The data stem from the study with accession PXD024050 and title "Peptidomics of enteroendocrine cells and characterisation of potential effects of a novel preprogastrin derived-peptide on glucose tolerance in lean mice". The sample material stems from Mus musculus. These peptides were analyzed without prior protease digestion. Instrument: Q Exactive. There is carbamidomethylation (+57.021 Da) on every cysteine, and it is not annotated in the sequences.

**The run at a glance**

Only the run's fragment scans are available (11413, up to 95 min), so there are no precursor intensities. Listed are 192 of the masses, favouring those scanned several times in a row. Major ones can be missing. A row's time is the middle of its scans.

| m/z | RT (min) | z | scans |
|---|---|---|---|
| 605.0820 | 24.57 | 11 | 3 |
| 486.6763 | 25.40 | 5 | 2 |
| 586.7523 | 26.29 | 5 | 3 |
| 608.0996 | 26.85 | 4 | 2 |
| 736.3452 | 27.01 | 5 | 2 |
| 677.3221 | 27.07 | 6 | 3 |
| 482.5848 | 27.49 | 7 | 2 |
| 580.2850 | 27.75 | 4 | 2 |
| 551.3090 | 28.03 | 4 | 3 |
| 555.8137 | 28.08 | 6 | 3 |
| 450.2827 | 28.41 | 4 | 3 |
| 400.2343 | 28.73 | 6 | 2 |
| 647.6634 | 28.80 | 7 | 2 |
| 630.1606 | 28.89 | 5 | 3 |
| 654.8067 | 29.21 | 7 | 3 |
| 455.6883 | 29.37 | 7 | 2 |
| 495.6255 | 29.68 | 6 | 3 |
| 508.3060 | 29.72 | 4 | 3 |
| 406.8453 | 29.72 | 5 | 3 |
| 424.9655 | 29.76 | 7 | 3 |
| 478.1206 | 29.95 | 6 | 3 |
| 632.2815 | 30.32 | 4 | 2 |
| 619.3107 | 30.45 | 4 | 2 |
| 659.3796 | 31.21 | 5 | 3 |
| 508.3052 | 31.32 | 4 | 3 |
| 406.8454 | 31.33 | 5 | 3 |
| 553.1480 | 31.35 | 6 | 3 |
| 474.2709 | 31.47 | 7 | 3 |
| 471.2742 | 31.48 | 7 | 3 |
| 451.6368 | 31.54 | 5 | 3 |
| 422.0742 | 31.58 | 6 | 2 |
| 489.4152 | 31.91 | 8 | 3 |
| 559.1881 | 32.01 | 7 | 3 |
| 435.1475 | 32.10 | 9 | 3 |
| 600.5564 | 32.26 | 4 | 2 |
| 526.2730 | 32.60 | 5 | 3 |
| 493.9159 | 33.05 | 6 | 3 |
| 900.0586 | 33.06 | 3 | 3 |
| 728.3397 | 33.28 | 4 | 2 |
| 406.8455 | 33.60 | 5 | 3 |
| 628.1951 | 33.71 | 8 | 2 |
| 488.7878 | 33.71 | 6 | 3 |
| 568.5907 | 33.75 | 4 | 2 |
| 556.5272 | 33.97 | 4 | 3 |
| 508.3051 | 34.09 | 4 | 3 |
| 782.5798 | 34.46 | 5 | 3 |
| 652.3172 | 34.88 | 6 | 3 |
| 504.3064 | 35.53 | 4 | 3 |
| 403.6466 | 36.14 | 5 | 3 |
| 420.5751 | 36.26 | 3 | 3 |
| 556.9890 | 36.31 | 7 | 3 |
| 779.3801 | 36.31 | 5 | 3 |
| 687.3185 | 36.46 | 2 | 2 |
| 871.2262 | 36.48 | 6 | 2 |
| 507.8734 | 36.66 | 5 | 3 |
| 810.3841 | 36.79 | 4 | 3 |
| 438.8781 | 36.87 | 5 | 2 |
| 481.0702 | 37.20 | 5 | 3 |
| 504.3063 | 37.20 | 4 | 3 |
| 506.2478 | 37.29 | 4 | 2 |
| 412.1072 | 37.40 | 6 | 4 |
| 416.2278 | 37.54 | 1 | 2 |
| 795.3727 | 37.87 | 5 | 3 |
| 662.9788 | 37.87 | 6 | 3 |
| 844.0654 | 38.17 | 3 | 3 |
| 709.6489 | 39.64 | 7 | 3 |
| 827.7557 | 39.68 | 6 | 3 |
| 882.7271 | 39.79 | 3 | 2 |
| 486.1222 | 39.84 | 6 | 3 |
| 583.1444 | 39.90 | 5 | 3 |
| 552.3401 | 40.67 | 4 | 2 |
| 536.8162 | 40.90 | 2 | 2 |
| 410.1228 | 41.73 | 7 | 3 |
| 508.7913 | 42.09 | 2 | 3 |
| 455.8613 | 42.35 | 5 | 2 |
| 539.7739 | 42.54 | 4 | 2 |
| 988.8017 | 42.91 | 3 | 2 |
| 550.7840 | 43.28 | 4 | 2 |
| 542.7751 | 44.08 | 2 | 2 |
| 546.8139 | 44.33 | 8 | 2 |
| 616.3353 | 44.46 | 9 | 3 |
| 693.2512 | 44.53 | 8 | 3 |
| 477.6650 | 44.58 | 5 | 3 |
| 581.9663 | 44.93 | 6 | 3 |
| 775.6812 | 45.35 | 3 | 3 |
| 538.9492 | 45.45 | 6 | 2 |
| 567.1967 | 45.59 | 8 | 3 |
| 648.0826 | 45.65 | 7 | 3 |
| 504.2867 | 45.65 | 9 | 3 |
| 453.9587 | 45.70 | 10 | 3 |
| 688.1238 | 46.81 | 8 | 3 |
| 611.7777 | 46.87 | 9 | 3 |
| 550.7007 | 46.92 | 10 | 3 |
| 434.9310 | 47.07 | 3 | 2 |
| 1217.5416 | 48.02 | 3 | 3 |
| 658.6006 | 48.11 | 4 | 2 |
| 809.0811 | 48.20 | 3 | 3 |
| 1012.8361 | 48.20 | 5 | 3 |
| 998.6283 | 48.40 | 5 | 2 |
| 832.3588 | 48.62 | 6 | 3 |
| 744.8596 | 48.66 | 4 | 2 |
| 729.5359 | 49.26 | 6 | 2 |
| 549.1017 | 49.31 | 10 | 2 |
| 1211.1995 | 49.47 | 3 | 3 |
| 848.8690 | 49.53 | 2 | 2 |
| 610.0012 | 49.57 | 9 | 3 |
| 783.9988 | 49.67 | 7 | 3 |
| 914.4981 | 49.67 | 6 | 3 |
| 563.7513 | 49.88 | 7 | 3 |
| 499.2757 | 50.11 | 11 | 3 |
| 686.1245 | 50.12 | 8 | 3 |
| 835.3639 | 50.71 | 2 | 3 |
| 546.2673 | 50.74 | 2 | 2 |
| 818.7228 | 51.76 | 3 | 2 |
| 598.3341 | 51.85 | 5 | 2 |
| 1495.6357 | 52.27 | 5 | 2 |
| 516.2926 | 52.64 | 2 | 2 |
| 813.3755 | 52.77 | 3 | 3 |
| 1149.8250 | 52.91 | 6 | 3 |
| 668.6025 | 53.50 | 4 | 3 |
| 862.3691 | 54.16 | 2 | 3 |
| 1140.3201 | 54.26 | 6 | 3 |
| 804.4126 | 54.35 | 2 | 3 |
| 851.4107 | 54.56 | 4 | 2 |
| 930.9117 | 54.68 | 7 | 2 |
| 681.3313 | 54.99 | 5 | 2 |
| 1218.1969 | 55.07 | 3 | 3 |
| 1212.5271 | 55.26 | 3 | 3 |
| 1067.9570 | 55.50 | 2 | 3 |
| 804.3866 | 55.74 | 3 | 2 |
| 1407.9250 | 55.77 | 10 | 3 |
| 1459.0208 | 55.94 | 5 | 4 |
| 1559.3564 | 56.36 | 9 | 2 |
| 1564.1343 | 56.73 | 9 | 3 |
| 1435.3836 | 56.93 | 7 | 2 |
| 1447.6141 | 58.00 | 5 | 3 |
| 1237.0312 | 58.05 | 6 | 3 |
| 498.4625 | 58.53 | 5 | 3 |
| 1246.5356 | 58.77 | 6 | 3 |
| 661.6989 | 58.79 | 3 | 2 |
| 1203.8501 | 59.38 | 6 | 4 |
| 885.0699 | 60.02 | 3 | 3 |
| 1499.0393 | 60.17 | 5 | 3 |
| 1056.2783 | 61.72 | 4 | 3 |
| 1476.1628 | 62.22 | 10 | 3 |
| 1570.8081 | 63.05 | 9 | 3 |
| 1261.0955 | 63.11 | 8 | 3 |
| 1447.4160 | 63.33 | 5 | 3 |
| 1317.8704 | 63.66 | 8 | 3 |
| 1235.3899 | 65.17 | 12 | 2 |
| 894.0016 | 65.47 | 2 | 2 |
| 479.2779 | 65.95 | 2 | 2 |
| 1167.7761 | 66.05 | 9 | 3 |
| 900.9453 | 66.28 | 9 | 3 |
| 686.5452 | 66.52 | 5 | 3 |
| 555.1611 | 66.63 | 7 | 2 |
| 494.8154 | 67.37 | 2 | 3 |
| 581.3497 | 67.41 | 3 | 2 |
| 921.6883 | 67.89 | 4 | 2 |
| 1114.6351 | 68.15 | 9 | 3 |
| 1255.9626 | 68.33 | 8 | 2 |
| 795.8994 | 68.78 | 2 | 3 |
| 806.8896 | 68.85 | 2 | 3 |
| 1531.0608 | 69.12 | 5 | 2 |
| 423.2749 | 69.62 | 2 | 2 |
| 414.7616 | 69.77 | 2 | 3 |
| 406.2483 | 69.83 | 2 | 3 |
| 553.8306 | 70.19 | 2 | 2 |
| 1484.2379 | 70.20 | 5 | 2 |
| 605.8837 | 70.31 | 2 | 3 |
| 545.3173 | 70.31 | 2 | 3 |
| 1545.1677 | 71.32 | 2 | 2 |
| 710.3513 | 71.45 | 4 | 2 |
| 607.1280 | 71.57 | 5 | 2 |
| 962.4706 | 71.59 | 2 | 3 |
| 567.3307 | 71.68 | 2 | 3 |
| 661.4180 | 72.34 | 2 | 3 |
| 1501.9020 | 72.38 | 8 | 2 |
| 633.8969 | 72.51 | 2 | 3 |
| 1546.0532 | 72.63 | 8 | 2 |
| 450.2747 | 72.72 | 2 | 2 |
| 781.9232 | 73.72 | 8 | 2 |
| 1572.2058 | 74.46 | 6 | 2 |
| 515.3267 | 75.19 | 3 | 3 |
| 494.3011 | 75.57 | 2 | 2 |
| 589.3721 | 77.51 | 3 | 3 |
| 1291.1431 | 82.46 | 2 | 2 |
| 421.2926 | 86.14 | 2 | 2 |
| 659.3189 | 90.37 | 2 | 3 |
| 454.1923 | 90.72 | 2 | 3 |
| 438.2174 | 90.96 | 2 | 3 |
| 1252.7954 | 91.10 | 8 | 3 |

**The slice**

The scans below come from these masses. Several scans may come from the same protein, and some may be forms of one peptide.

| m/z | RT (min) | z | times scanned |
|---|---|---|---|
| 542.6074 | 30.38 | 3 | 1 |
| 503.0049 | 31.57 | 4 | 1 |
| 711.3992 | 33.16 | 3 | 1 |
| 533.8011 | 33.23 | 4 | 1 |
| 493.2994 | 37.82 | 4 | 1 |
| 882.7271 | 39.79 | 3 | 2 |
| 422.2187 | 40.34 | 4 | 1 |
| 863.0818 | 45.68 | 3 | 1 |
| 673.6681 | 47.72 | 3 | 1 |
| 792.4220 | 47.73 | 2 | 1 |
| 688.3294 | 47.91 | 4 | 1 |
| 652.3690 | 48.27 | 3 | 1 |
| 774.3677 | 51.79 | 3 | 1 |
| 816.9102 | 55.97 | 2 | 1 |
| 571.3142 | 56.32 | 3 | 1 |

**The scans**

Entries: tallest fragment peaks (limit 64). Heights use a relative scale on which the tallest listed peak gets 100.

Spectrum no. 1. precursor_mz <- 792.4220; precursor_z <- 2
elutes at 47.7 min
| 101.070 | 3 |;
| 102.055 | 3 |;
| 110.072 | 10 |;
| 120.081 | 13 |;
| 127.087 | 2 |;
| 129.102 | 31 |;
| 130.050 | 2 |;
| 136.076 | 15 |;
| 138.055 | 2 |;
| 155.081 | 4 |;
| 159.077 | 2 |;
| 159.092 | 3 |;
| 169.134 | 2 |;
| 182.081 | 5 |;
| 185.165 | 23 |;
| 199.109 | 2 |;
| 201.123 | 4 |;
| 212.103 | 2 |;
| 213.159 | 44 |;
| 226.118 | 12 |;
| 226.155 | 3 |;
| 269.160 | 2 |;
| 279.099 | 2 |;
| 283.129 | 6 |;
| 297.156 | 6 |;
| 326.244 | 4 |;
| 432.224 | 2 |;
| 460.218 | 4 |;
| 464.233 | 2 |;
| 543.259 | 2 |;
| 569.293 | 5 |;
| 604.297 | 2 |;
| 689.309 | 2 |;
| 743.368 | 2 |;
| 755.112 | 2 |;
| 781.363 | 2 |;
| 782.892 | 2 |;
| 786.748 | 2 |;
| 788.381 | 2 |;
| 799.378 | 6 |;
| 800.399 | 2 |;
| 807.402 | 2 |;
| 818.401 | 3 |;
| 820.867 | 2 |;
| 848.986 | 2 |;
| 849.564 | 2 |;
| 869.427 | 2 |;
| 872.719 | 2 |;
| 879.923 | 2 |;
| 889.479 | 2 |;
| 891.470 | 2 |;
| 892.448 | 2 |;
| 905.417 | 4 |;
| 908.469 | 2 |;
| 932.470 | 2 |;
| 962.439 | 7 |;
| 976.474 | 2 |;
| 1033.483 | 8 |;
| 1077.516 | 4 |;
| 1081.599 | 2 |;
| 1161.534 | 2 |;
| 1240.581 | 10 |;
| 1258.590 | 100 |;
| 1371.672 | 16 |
Hits:
1) VILPGAAYTEKSATY - very strong, 99%
From: NADH-ubiquinone oxidoreductase 75 kDa subunit, mitochondrial (Ndufs1, Q91VD9)
Fragment annotation:
- 102.06: imm E
- 127.09: int(PG-CO)
- 136.08: imm Y
- 155.08: int(PG)
- 159.08: int(SA)
- 182.08: y1
- 185.17: a2
- 213.16: b2
- 226.12: int(PGA)
- 283.13: y2
- 297.16: int(PGAA)
- 326.24: b3
- 460.22: int(PGAAY)
- 569.29: y5
- 781.36: y7-H2O
- 799.38: y7
- 962.44: y8
- 1033.48: y9
- 1161.53: y11
- 1240.58: y12-H2O
- 1258.59: y12
- 1371.67: y13

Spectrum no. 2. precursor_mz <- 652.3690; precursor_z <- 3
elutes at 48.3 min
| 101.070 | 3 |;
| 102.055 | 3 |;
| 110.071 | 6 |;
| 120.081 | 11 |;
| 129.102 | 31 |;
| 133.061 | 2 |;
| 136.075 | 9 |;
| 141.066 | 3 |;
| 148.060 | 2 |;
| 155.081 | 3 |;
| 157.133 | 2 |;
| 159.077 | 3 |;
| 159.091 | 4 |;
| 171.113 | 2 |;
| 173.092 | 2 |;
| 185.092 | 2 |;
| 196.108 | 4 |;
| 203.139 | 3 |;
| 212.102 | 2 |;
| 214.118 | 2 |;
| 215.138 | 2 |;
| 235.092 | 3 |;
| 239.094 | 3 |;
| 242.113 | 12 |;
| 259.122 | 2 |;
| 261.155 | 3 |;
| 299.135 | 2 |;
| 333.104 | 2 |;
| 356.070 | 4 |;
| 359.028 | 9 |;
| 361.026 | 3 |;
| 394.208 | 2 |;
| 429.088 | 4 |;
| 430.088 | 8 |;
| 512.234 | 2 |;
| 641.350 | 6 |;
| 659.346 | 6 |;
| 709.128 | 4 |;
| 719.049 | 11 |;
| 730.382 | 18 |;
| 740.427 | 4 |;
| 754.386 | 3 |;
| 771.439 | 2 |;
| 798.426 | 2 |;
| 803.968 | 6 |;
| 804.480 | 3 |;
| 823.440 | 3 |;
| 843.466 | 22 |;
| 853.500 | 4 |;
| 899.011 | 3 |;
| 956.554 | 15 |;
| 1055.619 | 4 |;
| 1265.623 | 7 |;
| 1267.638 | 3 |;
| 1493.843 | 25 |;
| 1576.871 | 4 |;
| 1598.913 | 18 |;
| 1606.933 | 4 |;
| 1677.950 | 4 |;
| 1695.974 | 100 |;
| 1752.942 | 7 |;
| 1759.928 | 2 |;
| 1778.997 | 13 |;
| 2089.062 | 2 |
Hits:
1) GTTPGGSITKVLIANRGEIA - very strong, 99%
From: Methylcrotonoyl-CoA carboxylase subunit alpha, mitochondrial (Mccc1, Q99MR8)
Fragment annotation:
- 102.06: imm E
- 141.07: b2-H2O
- 155.08: int(PG)
- 159.08: b2
- 203.14: y2
- 212.10: int(PGG)
- 215.14: int(IT)
- 242.11: b3-H2O
- 299.14: int(PGGS)
- 659.35: y6
- 730.38: y7
- 754.39: b9-H2O
- 771.44: y15^2+
- 843.47: y8
- 899.01: y18^2+
- 956.55: y9
- 1055.62: y10
- 1598.91: y16
- 1677.95: y17-H2O
- 1695.97: y17
- 1752.94: b18
- 1779.00: y18-H2O

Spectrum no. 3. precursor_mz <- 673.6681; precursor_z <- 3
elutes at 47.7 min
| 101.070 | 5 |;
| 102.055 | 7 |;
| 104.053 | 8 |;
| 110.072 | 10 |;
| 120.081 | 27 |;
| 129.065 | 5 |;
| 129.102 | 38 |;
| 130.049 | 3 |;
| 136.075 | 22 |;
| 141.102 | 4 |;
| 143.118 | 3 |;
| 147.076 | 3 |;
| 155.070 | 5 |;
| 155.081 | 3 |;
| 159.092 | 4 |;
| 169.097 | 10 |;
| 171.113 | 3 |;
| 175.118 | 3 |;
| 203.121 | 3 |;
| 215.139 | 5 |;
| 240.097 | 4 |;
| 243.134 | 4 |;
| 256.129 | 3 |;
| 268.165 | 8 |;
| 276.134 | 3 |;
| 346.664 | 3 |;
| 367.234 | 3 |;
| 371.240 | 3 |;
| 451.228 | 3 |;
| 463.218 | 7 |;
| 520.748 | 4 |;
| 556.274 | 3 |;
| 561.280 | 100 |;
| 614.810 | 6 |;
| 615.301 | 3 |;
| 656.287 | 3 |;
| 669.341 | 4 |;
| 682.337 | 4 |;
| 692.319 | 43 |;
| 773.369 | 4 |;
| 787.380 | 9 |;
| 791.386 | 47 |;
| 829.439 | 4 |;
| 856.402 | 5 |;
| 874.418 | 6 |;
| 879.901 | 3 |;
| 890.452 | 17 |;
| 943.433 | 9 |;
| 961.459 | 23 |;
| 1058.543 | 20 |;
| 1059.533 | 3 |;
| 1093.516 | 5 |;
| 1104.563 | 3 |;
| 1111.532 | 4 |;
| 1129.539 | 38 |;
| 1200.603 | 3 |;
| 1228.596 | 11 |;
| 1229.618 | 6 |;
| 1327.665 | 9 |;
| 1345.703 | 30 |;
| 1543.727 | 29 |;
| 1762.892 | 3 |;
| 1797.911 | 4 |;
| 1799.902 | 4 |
Hits:
1) KEEDATLSSPAVVMPTMGR - very strong, 99%
From: Methylmalonate-semialdehyde/malonate-semialdehyde dehydrogenase [acylating], mitochondrial (Aldh6a1, Q9EQ20)
Fragment annotation:
- 102.06: imm E
- 104.05: imm M
- 141.10: int(PA-CO)
- 143.12: int(AV-CO)
- 169.10: int(PA)
- 171.11: int(AV)
- 175.12: y1
- 215.14: int(TL)
- 256.13: int(SPA)
- 268.17: int(PAV)
- 346.66: y6^2+
- 367.23: int(PAVV)
- 520.75: b10-H2O^2+
- 556.27: b11-H2O^2+
- 561.28: y5
- 614.81: b12^2+
- 656.29: b6-H2O
- 692.32: y6
- 773.37: y7-H2O
- 787.38: b7
- 791.39: y7
- 856.40: b8-H2O
- 874.42: b8
- 890.45: y8
- 943.43: b9-H2O
- 961.46: b9
- 1058.54: y10
- 1111.53: b11-H2O
- 1129.54: b11
- 1200.60: a12
- 1228.60: b12
- 1327.67: b13
- 1345.70: y13

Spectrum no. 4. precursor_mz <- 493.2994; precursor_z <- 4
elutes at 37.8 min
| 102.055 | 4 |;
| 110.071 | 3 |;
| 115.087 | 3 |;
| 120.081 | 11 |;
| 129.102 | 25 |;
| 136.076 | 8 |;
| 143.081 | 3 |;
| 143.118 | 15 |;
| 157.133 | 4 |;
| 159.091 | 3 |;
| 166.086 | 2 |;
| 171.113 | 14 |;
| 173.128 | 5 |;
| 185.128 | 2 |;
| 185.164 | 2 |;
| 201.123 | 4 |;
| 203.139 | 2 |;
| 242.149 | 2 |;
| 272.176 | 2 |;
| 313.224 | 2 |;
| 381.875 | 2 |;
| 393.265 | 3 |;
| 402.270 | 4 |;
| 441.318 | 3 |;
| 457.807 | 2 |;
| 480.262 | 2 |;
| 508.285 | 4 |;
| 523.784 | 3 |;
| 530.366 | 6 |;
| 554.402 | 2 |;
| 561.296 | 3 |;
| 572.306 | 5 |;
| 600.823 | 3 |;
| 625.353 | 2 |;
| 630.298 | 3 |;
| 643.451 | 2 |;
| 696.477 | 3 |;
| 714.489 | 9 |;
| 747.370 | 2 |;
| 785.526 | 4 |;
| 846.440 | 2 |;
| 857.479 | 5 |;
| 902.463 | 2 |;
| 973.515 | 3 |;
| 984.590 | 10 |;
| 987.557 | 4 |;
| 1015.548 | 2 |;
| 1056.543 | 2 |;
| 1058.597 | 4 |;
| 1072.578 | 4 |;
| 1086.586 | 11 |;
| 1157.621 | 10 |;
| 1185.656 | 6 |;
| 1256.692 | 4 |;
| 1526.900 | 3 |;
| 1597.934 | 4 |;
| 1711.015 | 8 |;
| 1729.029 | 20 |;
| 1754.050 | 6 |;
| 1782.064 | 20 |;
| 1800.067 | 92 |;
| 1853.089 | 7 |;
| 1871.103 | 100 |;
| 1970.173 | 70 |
Hits:
1) VAASKERSGVSLAALKKALA - very strong, 98%
From: Histone H1.3 (H1-3, P43277) (or a close relative)
Fragment annotation:
- 102.06: imm E
- 115.09: int(AA-CO)
- 143.08: int(AA)
- 143.12: a2
- 171.11: b2
- 173.13: int(SL-CO)
- 185.13: y2-H2O
- 201.12: int(SL)
- 203.14: y2
- 242.15: b3
- 313.22: int(ALK)
- 393.27: y8^2+
- 402.27: y4
- 441.32: int(ALKK)
- 530.37: y5
- 643.45: y6
- 714.49: y7
- 785.53: y8
- 1072.58: b11
- 1185.66: b12
- 1256.69: b13
- 1711.02: y17-H2O
- 1729.03: y17
- 1782.06: y18-H2O
- 1800.07: y18
- 1853.09: y19-H2O
- 1871.10: y19
- 1970.17: precursor

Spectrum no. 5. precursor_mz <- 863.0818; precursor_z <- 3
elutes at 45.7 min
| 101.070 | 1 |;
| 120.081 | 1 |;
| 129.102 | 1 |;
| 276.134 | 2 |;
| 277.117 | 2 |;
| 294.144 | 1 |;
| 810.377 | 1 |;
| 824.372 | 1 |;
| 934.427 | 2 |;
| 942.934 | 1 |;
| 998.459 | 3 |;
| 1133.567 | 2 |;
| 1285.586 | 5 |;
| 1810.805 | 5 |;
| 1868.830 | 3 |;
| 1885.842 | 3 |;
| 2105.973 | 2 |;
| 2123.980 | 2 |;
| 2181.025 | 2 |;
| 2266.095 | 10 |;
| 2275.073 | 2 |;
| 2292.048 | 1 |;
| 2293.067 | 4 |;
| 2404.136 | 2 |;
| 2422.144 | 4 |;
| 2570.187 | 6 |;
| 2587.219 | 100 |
Hits:
1) SFTGSRSSFRGDTNFYGKQGIQF - strong, 90%
From: Methylmalonate-semialdehyde/malonate-semialdehyde dehydrogenase [acylating], mitochondrial (Aldh6a1, Q9EQ20)
Fragment annotation:
- 101.07: imm Q
- 120.08: imm F
- 276.13: y2-H2O
- 277.12: y2-NH3
- 294.14: y2
- 810.38: b8
- 824.37: b15^2+
- 934.43: b17^2+
- 998.46: b18^2+
- 1285.59: b12
- 1810.81: b16
- 2105.97: b19-H2O
- 2123.98: b19
- 2181.03: b20
- 2404.14: b22-H2O
- 2422.14: b22
- 2587.22: precursor

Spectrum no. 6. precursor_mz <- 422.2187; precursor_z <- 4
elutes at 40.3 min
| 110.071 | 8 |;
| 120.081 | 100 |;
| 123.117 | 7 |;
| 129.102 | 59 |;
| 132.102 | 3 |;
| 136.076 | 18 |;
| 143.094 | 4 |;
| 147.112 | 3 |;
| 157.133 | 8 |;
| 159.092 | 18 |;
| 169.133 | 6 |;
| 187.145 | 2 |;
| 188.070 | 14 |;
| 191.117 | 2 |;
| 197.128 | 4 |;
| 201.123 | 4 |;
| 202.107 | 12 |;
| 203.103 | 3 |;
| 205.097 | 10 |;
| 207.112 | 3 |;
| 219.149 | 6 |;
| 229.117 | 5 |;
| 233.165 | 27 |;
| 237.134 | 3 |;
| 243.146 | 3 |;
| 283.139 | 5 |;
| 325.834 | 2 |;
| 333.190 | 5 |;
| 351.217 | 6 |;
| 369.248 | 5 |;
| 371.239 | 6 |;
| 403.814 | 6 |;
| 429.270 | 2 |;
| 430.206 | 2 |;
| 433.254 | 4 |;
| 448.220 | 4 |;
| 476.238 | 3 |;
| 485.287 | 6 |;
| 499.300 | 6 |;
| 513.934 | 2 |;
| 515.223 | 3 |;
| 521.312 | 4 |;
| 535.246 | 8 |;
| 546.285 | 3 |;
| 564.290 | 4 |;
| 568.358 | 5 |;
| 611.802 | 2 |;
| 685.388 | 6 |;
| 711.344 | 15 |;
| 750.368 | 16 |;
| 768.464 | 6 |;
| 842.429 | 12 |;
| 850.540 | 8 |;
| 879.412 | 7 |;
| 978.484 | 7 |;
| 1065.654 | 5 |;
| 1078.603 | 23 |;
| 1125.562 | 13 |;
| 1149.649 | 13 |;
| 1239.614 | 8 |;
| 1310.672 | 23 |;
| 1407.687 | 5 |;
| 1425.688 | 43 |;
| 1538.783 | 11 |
Hits:
1) FIDGKFVESKSDKW - very strong, 99%
From: Methylmalonate-semialdehyde/malonate-semialdehyde dehydrogenase [acylating], mitochondrial (Aldh6a1, Q9EQ20)
Fragment annotation:
- 120.08: imm F
- 159.09: imm W
- 201.12: int(ID-CO)
- 205.10: y1
- 229.12: int(ID)
- 233.17: a2
- 243.15: b2-H2O
- 333.19: y2
- 430.21: y3-H2O
- 448.22: y3
- 535.25: y4
- 750.37: y6
- 879.41: y7
- 978.48: y8
- 1125.56: y9
- 1310.67: y11
- 1407.69: y12-H2O
- 1425.69: y12
- 1538.78: y13

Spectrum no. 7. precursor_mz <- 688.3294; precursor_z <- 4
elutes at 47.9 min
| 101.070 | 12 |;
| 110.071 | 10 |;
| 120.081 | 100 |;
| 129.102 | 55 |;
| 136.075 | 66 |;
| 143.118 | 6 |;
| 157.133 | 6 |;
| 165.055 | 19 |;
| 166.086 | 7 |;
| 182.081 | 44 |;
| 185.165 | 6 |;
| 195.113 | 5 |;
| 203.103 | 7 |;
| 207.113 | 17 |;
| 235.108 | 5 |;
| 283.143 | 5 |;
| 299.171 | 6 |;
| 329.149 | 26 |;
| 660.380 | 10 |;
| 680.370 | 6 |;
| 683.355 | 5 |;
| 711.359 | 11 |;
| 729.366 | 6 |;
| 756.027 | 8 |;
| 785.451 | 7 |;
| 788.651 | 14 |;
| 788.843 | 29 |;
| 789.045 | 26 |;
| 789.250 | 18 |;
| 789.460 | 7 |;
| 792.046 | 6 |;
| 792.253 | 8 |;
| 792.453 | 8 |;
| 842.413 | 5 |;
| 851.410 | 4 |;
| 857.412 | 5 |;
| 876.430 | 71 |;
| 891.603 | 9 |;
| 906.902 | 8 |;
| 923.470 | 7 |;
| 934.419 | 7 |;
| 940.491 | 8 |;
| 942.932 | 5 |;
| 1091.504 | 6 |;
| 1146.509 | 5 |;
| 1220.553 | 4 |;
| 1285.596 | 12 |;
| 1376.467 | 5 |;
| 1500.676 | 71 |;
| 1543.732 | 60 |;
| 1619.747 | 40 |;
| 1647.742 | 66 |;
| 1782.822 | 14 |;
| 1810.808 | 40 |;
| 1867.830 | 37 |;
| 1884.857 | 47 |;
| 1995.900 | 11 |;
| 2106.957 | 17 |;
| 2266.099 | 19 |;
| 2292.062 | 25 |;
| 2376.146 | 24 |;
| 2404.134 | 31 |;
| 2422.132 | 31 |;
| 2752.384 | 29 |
Against scan 5, this peptide measures about 163.06 Da heavier. The peaks in common include scan 5's b12, b16, b17^2+ and b22.
Hits:
1) SFTGSRSSFRGDTNFYGKQGIQFY - strong, 90%
From: Methylmalonate-semialdehyde/malonate-semialdehyde dehydrogenase [acylating], mitochondrial (Aldh6a1, Q9EQ20)
Fragment annotation:
- 101.07: imm Q
- 120.08: imm F
- 136.08: imm Y
- 182.08: y1
- 207.11: a2
- 235.11: b2
- 299.17: int(QGI)
- 329.15: y2
- 923.47: y8-NH3
- 934.42: b17^2+
- 940.49: y8
- 1285.60: b12
- 1500.68: b14
- 1619.75: y14-H2O
- 1647.74: b15
- 1782.82: a16
- 1810.81: b16
- 1867.83: b17
- 1995.90: b18
- 2106.96: b19-NH3
- 2404.13: b22-H2O
- 2422.13: b22

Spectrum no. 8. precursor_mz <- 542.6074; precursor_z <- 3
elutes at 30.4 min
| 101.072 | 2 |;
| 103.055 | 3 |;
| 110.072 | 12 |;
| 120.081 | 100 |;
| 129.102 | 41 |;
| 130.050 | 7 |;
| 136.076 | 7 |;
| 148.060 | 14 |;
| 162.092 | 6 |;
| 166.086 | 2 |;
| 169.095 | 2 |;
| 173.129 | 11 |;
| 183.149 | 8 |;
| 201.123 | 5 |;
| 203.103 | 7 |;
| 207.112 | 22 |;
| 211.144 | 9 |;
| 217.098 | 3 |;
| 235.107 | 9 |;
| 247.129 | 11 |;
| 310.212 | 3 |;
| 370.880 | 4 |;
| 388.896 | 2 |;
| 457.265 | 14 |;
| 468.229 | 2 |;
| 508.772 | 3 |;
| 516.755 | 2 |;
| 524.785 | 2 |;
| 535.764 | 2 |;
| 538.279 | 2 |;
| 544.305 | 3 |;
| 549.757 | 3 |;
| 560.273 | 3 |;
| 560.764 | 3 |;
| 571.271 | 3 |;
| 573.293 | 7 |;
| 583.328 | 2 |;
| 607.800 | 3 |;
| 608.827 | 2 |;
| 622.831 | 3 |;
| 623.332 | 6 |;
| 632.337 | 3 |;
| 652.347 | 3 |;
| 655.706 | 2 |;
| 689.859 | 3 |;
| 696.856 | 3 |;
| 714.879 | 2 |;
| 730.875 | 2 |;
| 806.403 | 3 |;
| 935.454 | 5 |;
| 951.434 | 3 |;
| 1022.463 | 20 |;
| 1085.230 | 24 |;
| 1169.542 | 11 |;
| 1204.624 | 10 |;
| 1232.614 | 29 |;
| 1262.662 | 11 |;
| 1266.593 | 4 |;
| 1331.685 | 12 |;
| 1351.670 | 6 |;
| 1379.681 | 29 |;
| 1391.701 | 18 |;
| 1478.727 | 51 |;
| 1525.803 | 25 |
Hits:
1) FSEGAQANRHAPLVE - very strong, 99%
From: Methylcrotonoyl-CoA carboxylase subunit alpha, mitochondrial (Mccc1, Q99MR8)
Fragment annotation:
- 101.07: imm Q
- 110.07: imm H
- 120.08: imm F
- 130.05: y1-H2O
- 148.06: y1
- 169.10: int(AP)
- 183.15: int(PL-CO)
- 207.11: a2
- 211.14: int(PL)
- 217.10: b2-H2O
- 235.11: b2
- 247.13: y2
- 310.21: int(PLV)
- 457.27: y4
- 549.76: b10^2+
- 622.83: y12-H2O^2+
- 730.88: b14-H2O^2+
- 1169.54: b11
- 1262.66: y12
- 1266.59: b12
- 1379.68: b13
- 1391.70: y13

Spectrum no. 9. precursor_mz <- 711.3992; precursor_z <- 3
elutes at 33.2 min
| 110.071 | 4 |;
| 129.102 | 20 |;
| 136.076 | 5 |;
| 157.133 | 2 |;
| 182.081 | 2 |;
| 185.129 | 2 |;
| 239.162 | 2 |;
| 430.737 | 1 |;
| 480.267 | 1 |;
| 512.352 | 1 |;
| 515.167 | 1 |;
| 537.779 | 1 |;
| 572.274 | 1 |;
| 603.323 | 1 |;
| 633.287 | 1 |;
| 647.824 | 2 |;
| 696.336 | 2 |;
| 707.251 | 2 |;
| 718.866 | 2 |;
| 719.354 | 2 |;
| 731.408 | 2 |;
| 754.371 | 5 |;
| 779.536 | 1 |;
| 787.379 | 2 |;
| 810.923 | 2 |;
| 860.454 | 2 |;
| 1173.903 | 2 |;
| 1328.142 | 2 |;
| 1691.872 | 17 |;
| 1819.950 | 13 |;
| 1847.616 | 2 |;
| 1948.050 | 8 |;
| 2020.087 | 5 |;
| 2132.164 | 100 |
Hits:
1) ALKKALAAAGYDVEKNNSRI - very strong, 99%
From: Histone H1.3 (H1-3, P43277) (or a close relative)
Fragment annotation:
- 136.08: imm Y
- 157.13: a2
- 185.13: b2
- 430.74: y7^2+
- 480.27: y8^2+
- 512.35: b5
- 537.78: y9^2+
- 603.32: y5
- 647.82: y11^2+
- 718.87: y13^2+
- 731.41: y6
- 754.37: y14^2+
- 810.92: y15^2+
- 860.45: y7
- 1691.87: y16
- 1819.95: y17
- 1948.05: y18

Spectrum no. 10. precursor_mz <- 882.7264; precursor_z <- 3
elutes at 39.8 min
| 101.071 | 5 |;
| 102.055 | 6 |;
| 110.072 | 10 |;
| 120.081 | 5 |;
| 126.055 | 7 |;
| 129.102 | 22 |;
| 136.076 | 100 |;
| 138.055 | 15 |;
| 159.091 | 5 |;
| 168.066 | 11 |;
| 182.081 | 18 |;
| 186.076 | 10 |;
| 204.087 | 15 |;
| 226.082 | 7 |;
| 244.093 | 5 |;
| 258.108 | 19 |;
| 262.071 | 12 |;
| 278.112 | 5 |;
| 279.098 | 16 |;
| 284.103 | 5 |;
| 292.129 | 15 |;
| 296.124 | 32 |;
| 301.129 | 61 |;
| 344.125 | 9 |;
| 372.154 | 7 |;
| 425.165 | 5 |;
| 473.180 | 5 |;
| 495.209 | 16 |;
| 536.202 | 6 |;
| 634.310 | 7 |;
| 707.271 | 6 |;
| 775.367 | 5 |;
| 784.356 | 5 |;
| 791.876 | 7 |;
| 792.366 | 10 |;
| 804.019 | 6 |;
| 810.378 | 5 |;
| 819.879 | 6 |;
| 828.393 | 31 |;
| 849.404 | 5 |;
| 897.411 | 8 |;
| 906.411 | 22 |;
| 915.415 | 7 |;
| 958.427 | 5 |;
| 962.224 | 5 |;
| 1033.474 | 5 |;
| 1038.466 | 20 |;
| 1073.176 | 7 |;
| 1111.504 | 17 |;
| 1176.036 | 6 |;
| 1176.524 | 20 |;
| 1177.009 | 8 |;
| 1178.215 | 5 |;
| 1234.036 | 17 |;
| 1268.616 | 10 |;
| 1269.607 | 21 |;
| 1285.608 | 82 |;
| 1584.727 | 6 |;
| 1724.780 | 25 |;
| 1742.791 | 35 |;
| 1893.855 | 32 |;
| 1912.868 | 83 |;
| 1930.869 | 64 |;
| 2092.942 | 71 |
Hits:
1) YHGDSVARLGTQPDSASSTYQENY - strong, 90%
From: Methylcrotonoyl-CoA carboxylase beta chain, mitochondrial (Mccc2, Q3ULD5)
Fragment annotation:
- 101.07: imm Q
- 102.06: imm E
- 110.07: imm H
- 136.08: imm Y
- 182.08: y1
- 226.08: int(EN-H2O)
- 244.09: int(EN)
- 258.11: int(QE)
- 278.11: y2-H2O
- 279.10: y2-NH3
- 292.13: int(YQ)
- 296.12: y2
- 301.13: b2
- 425.17: y3
- 473.18: b4
- 536.20: y4-NH3
- 634.31: b12-H2O^2+
- 784.36: b15-NH3^2+
- 819.88: b16-NH3^2+
- 828.39: b16^2+
- 906.41: b18-H2O^2+
- 915.42: b18^2+
- 1038.47: b20-H2O^2+
- 1111.50: b21^2+
- 1176.04: b22^2+
- 1268.62: b12-NH3
- 1285.61: b12
- 1584.73: b15
- 1724.78: b17-H2O
- 1742.79: b17
- 1912.87: b19-H2O
- 1930.87: b19

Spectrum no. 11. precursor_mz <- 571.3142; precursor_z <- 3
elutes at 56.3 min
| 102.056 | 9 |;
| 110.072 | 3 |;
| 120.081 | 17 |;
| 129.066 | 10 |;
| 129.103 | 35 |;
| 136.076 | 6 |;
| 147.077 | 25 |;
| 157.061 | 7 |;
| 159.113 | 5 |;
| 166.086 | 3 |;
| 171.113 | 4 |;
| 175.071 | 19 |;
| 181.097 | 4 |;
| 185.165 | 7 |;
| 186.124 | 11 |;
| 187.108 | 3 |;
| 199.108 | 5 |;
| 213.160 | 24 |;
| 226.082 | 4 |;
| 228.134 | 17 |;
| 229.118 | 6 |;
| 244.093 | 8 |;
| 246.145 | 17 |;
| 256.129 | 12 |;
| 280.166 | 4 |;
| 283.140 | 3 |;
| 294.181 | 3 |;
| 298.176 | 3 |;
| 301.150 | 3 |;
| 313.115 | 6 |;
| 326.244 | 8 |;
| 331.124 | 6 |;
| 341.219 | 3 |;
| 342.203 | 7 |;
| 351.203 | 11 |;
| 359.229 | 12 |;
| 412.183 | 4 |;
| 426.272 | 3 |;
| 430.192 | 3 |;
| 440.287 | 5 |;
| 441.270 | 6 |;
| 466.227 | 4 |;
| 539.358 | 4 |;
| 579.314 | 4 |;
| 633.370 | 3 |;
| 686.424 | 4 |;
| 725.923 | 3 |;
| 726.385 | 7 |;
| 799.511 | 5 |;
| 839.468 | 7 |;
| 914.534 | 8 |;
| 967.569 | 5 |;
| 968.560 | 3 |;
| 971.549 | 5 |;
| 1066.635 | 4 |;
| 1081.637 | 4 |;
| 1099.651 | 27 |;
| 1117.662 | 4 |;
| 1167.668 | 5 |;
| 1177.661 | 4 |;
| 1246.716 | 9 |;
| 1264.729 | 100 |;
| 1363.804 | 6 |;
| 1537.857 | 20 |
Hits:
1) SSSSVPTVKLFIDGKF - very strong, 99%
From: Methylmalonate-semialdehyde/malonate-semialdehyde dehydrogenase [acylating], mitochondrial (Aldh6a1, Q9EQ20)
Fragment annotation:
- 120.08: imm F
- 147.08: a2
- 157.06: b2-H2O
- 159.11: int(SV-CO)
- 166.09: y1
- 171.11: int(PT-CO)
- 175.07: b2
- 181.10: int(PT-H2O)
- 186.12: int(GK)
- 187.11: int(SV)
- 199.11: int(PT)
- 229.12: int(ID)
- 244.09: b3-H2O
- 280.17: int(VPT-H2O)
- 294.18: y2
- 298.18: int(VPT)
- 301.15: int(DGK)
- 331.12: b4-H2O
- 351.20: y3
- 426.27: int(PTVK)
- 430.19: b5-H2O
- 466.23: y4
- 539.36: int(PTVKL)
- 579.31: y5
- 686.42: int(PTVKLF)
- 725.92: y13^2+
- 726.39: y6
- 839.47: y7
- 967.57: y8
- 968.56: b10-H2O
- 1066.64: y9
- 1167.67: y10
- 1246.72: b12
- 1264.73: y11
- 1363.80: y12
- 1537.86: y14

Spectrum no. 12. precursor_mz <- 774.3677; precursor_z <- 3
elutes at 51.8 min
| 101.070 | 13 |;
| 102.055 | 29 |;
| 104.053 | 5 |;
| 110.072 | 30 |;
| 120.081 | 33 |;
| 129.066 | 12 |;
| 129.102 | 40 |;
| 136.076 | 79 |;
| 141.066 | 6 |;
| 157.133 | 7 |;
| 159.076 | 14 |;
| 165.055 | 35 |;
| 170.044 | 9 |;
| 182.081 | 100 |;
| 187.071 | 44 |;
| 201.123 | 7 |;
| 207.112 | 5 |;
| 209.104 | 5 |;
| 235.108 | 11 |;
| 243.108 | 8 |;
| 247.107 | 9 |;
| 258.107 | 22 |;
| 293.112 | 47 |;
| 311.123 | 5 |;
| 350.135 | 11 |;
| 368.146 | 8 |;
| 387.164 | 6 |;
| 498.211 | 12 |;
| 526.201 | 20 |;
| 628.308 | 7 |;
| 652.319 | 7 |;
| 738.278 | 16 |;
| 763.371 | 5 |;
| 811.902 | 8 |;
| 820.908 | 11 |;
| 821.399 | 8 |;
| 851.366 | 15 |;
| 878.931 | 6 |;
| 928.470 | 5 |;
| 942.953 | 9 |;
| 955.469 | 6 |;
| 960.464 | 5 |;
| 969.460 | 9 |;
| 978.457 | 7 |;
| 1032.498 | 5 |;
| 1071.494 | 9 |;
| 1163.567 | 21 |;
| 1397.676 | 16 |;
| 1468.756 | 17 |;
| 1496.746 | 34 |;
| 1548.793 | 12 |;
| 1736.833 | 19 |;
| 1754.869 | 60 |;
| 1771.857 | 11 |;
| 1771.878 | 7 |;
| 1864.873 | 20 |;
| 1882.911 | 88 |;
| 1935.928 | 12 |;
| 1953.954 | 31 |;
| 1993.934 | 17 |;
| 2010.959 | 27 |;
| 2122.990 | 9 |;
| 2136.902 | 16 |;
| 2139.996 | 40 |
Hits:
1) ICDHPDIKAISFVGSNQAGEY - very strong, 99%
From: Methylmalonate-semialdehyde/malonate-semialdehyde dehydrogenase [acylating], mitochondrial (Aldh6a1, Q9EQ20)
Fragment annotation:
- 101.07: imm Q
- 102.06: imm E
- 110.07: imm H
- 120.08: imm F
- 129.07: int(AG)
- 136.08: imm Y
- 159.08: int(GE-CO)
- 182.08: y1
- 187.07: int(GE)
- 201.12: int(IS)
- 207.11: int(SF-CO)
- 235.11: int(SF)
- 243.11: int(NQ)
- 258.11: int(AGE)
- 293.11: y2-H2O
- 311.12: y2
- 350.14: y3-H2O
- 368.15: y3
- 387.16: int(GSNQ)
- 498.21: a4
- 526.20: b4
- 738.28: b6
- 811.90: b15-H2O^2+
- 820.91: b15^2+
- 851.37: b7
- 1032.50: b9-H2O
- 1071.49: y10
- 1163.57: b10
- 1397.68: b12
- 1468.76: a13
- 1496.75: b13
- 1736.83: b16-H2O
- 1754.87: b16
- 1864.87: b17-H2O
- 1882.91: b17
- 1935.93: b18-H2O
- 1953.95: b18
- 1993.93: b19-NH3
- 2010.96: b19
- 2122.99: b20-NH3
- 2140.00: b20

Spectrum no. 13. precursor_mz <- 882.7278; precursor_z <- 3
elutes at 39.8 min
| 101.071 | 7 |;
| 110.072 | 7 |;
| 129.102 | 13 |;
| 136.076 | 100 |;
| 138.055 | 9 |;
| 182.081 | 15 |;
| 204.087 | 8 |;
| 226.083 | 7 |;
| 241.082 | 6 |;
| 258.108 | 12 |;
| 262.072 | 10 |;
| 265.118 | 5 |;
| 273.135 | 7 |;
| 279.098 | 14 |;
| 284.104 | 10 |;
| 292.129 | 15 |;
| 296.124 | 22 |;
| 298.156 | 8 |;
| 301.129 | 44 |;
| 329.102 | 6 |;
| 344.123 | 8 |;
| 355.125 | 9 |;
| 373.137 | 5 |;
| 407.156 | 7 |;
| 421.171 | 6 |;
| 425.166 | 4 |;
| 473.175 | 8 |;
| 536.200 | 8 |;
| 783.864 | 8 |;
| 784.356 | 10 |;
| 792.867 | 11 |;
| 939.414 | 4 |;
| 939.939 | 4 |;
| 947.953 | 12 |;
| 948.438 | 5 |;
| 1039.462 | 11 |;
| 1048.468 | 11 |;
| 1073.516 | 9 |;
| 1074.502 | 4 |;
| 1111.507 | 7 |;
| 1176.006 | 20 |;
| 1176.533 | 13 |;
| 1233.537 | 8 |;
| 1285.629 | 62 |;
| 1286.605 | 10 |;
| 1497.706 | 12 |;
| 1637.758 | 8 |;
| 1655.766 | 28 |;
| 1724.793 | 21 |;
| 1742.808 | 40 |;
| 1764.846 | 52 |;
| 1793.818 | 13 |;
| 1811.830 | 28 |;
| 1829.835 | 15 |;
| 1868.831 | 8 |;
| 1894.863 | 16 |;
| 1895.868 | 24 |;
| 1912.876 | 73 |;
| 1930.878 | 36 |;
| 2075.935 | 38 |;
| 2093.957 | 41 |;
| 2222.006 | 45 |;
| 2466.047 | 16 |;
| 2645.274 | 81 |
The same precursor as scan 10 and at about the same time. Recurring here: scan 10's b4, b12, b17, b19, b21^2+, y1, y2 and y3.
Hits:
1) YHGDSVARLGTQPDSASSTYQENY - very strong, 99%
From: Methylcrotonoyl-CoA carboxylase beta chain, mitochondrial (Mccc2, Q3ULD5)
Fragment annotation:
- 101.07: imm Q
- 110.07: imm H
- 136.08: imm Y
- 182.08: y1
- 258.11: int(QE)
- 265.12: int(TY)
- 273.14: a2
- 279.10: y2-NH3
- 292.13: int(YQ)
- 296.12: y2
- 301.13: b2
- 407.16: y3-H2O
- 421.17: int(YQE)
- 425.17: y3
- 473.18: b4
- 536.20: y4-NH3
- 783.86: b15-H2O^2+
- 784.36: b15-NH3^2+
- 792.87: b15^2+
- 1111.51: b21^2+
- 1233.54: y23-NH3^2+
- 1285.63: b12
- 1497.71: b14
- 1637.76: b16-H2O
- 1655.77: b16
- 1724.79: b17-H2O
- 1742.81: b17
- 1811.83: b18-H2O
- 1829.84: b18
- 1912.88: b19-H2O
- 1930.88: b19
- 2075.94: b20-H2O
- 2093.96: b20
- 2222.01: b21

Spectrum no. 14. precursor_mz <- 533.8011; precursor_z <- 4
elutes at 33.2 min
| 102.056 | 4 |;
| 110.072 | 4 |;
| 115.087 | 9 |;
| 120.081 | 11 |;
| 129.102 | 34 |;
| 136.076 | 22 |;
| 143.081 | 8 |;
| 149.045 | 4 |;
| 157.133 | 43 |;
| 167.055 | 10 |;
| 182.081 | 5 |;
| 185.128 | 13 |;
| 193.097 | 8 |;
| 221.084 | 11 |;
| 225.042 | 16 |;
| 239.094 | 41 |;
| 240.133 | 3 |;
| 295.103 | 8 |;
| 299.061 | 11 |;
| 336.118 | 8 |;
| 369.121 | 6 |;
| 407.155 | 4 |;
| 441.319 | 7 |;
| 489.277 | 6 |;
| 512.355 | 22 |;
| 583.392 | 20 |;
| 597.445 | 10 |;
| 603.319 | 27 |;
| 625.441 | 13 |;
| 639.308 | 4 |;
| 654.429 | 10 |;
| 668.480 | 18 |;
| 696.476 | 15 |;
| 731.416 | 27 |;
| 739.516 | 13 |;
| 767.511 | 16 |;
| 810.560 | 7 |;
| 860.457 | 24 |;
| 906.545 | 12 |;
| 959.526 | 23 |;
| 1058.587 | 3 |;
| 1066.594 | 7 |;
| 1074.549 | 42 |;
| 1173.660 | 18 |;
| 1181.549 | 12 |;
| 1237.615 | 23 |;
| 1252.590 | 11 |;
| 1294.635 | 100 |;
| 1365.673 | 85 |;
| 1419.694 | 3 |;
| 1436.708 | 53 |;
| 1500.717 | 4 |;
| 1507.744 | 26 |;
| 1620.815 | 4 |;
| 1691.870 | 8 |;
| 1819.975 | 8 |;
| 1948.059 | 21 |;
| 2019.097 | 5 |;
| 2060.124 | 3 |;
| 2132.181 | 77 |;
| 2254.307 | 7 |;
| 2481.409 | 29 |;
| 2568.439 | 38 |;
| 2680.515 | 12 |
Same neutral mass as scan 9, at another charge and at about the same time. Shared peaks include scan 9's b2, b5, y5, y6, y7, y16, y17 and y18.
Hits:
1) ALKKALAAAGYDVEKNNSRI - very strong, 99%
From: Histone H1.3 (H1-3, P43277) (or a close relative)
Fragment annotation:
- 102.06: imm E
- 115.09: int(AA-CO)
- 136.08: imm Y
- 143.08: int(AA)
- 157.13: a2
- 185.13: b2
- 336.12: int(GYD)
- 407.16: int(AGYD)
- 441.32: b4
- 489.28: y4
- 512.36: b5
- 597.45: a6
- 603.32: y5
- 625.44: b6
- 639.31: y11-NH3^2+
- 668.48: a7
- 696.48: b7
- 731.42: y6
- 739.52: a8
- 767.51: b8
- 860.46: y7
- 959.53: y8
- 1066.59: precursor^2+
- 1074.55: y9
- 1173.66: b12
- 1237.62: y10
- 1294.64: y11
- 1365.67: y12
- 1419.69: y13-NH3
- 1436.71: y13
- 1507.74: y14
- 1691.87: y16
- 1819.98: y17
- 1948.06: y18
- 2132.18: precursor

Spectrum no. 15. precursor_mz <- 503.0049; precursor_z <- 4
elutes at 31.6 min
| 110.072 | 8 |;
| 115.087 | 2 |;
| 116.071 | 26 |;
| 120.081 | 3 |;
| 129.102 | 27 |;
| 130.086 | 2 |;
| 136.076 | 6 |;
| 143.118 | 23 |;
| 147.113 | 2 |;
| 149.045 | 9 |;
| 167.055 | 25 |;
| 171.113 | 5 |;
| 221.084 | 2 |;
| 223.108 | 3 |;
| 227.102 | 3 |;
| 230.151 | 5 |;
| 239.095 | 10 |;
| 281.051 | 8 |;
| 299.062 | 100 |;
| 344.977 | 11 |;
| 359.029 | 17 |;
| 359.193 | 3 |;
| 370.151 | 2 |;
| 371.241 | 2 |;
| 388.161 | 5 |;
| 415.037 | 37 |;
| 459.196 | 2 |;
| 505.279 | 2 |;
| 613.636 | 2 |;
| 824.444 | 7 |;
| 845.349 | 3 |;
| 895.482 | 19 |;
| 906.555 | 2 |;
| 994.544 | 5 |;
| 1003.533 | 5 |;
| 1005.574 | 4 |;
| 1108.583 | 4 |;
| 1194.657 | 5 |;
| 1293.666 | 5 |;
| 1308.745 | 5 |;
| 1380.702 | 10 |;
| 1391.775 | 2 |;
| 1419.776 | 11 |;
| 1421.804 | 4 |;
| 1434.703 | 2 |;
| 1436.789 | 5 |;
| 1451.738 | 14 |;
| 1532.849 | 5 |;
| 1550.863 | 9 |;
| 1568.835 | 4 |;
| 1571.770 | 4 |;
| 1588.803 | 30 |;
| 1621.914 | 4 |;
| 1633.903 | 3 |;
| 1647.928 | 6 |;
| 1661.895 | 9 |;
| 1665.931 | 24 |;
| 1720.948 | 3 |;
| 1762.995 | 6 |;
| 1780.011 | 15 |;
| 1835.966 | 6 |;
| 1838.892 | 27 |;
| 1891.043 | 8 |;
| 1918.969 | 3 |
Hits:
1) AVSYHASGQNVAYRPGGFK - very strong, 99%
From: Claudin-18 (Cldn18, P56857)
Fragment annotation:
- 110.07: imm H
- 120.08: imm F
- 129.10: y1-H2O
- 130.09: y1-NH3
- 136.08: imm Y
- 143.12: a2
- 147.11: y1
- 171.11: b2
- 230.15: a3
- 370.15: int(SYH-H2O)
- 388.16: int(SYH)
- 459.20: int(SYHA)
- 505.28: y5
- 613.64: y17^3+
- 824.44: y7
- 895.48: y8
- 994.54: y9
- 1108.58: y10
- 1293.67: y12
- 1380.70: y13
- 1434.70: y14-NH3
- 1451.74: y14
- 1571.77: y15-NH3
- 1588.80: y15
- 1838.89: y17

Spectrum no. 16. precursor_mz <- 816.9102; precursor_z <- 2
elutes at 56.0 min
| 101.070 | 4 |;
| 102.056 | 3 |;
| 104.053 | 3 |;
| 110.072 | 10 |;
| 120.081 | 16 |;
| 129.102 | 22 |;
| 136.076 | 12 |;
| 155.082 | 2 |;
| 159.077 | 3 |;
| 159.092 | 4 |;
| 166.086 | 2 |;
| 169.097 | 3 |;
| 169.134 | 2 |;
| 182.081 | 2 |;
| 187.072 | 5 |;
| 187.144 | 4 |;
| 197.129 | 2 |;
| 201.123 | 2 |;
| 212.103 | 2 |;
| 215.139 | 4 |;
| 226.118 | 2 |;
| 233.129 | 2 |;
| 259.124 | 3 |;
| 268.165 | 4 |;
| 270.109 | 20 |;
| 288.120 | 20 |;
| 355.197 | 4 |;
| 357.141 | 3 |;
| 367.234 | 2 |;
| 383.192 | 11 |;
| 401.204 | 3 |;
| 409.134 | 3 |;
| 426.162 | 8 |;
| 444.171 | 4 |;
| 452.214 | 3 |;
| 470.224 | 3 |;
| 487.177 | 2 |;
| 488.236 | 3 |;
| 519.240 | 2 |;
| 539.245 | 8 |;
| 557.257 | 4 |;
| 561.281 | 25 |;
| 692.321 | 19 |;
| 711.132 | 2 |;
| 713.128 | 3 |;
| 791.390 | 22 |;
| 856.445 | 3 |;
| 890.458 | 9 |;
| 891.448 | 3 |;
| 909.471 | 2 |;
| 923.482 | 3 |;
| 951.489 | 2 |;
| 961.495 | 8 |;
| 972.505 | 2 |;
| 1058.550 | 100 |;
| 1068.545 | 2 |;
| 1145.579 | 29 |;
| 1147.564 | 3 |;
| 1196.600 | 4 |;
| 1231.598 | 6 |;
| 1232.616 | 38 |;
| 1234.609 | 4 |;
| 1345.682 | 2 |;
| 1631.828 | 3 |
Against scan 3, this peptide measures about 386.18 Da lighter. Recurring here: that scan's y5, y6, y7, y8 and y10. Moved by the same mass: that scan's b7 to 401.20 (b4 here), b8 to 488.24 (b5 here).
Hits:
1) DATLSSPAVVMPTMGR - very strong, 99%
From: Methylmalonate-semialdehyde/malonate-semialdehyde dehydrogenase [acylating], mitochondrial (Aldh6a1, Q9EQ20)
Fragment annotation:
- 104.05: imm M
- 159.08: a2
- 169.10: int(PA)
- 187.07: b2
- 187.14: int(TL-CO)
- 197.13: int(TL-H2O)
- 201.12: int(LS)
- 215.14: int(TL)
- 268.17: int(PAV)
- 270.11: b3-H2O
- 288.12: b3
- 355.20: int(SPAV)
- 367.23: int(PAVV)
- 383.19: b4-H2O
- 401.20: b4
- 470.22: b5-H2O
- 488.24: b5
- 557.26: b6-H2O
- 561.28: y5
- 692.32: y6
- 791.39: y7
- 890.46: y8
- 923.48: b10-H2O
- 961.50: y9
- 1058.55: y10
- 1145.58: y11
- 1232.62: y12

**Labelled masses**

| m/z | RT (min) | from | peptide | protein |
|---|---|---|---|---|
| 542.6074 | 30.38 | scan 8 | FSEGAQANRHAPLVE | Mccc1 |
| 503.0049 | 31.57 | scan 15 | AVSYHASGQNVAYRPGGFK | Cldn18 |
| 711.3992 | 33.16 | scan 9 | ALKKALAAAGYDVEKNNSRI | H1-3 (or a close relative) |
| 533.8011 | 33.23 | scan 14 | ALKKALAAAGYDVEKNNSRI | H1-3 (or a close relative) |
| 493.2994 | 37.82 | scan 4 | VAASKERSGVSLAALKKALA | H1-3 (or a close relative) |
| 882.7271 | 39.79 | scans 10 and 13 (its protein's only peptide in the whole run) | YHGDSVARLGTQPDSASSTYQENY | Mccc2 (rests on one peptide) |
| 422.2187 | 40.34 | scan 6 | FIDGKFVESKSDKW | Aldh6a1 |
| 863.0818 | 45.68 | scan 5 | SFTGSRSSFRGDTNFYGKQGIQF | Aldh6a1 |
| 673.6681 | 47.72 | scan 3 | KEEDATLSSPAVVMPTMGR | Aldh6a1 |
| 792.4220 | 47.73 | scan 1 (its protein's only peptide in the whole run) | VILPGAAYTEKSATY | Ndufs1 (rests on one peptide) |
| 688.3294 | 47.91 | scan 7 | SFTGSRSSFRGDTNFYGKQGIQFY | Aldh6a1 |
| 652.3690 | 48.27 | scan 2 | GTTPGGSITKVLIANRGEIA | Mccc1 |
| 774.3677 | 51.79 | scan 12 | ICDHPDIKAISFVGSNQAGEY | Aldh6a1 |
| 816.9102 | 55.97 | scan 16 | DATLSSPAVVMPTMGR | Aldh6a1 |
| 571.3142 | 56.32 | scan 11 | SSSSVPTVKLFIDGKF | Aldh6a1 |

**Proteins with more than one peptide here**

- Scans 2 and 8: 2 peptides of Methylcrotonoyl-CoA carboxylase subunit alpha, mitochondrial (Mccc1, Q99MR8). These scans cover residues 38-57 and 695-709 of its 717 residues.
- Scans 3, 5, 6, 7, 11, 12 and 16: 7 peptides of Methylmalonate-semialdehyde/malonate-semialdehyde dehydrogenase [acylating], mitochondrial (Aldh6a1, Q9EQ20). These scans cover residues 33-56, 248-268, 483-506 and 517-535 of its 535 residues.
- Scans 4, 9 and 14: 2 peptides of Histone H1.3 (H1-3, P43277). These scans cover residues 49-81 of its 221 residues. Each could also come from a close relative.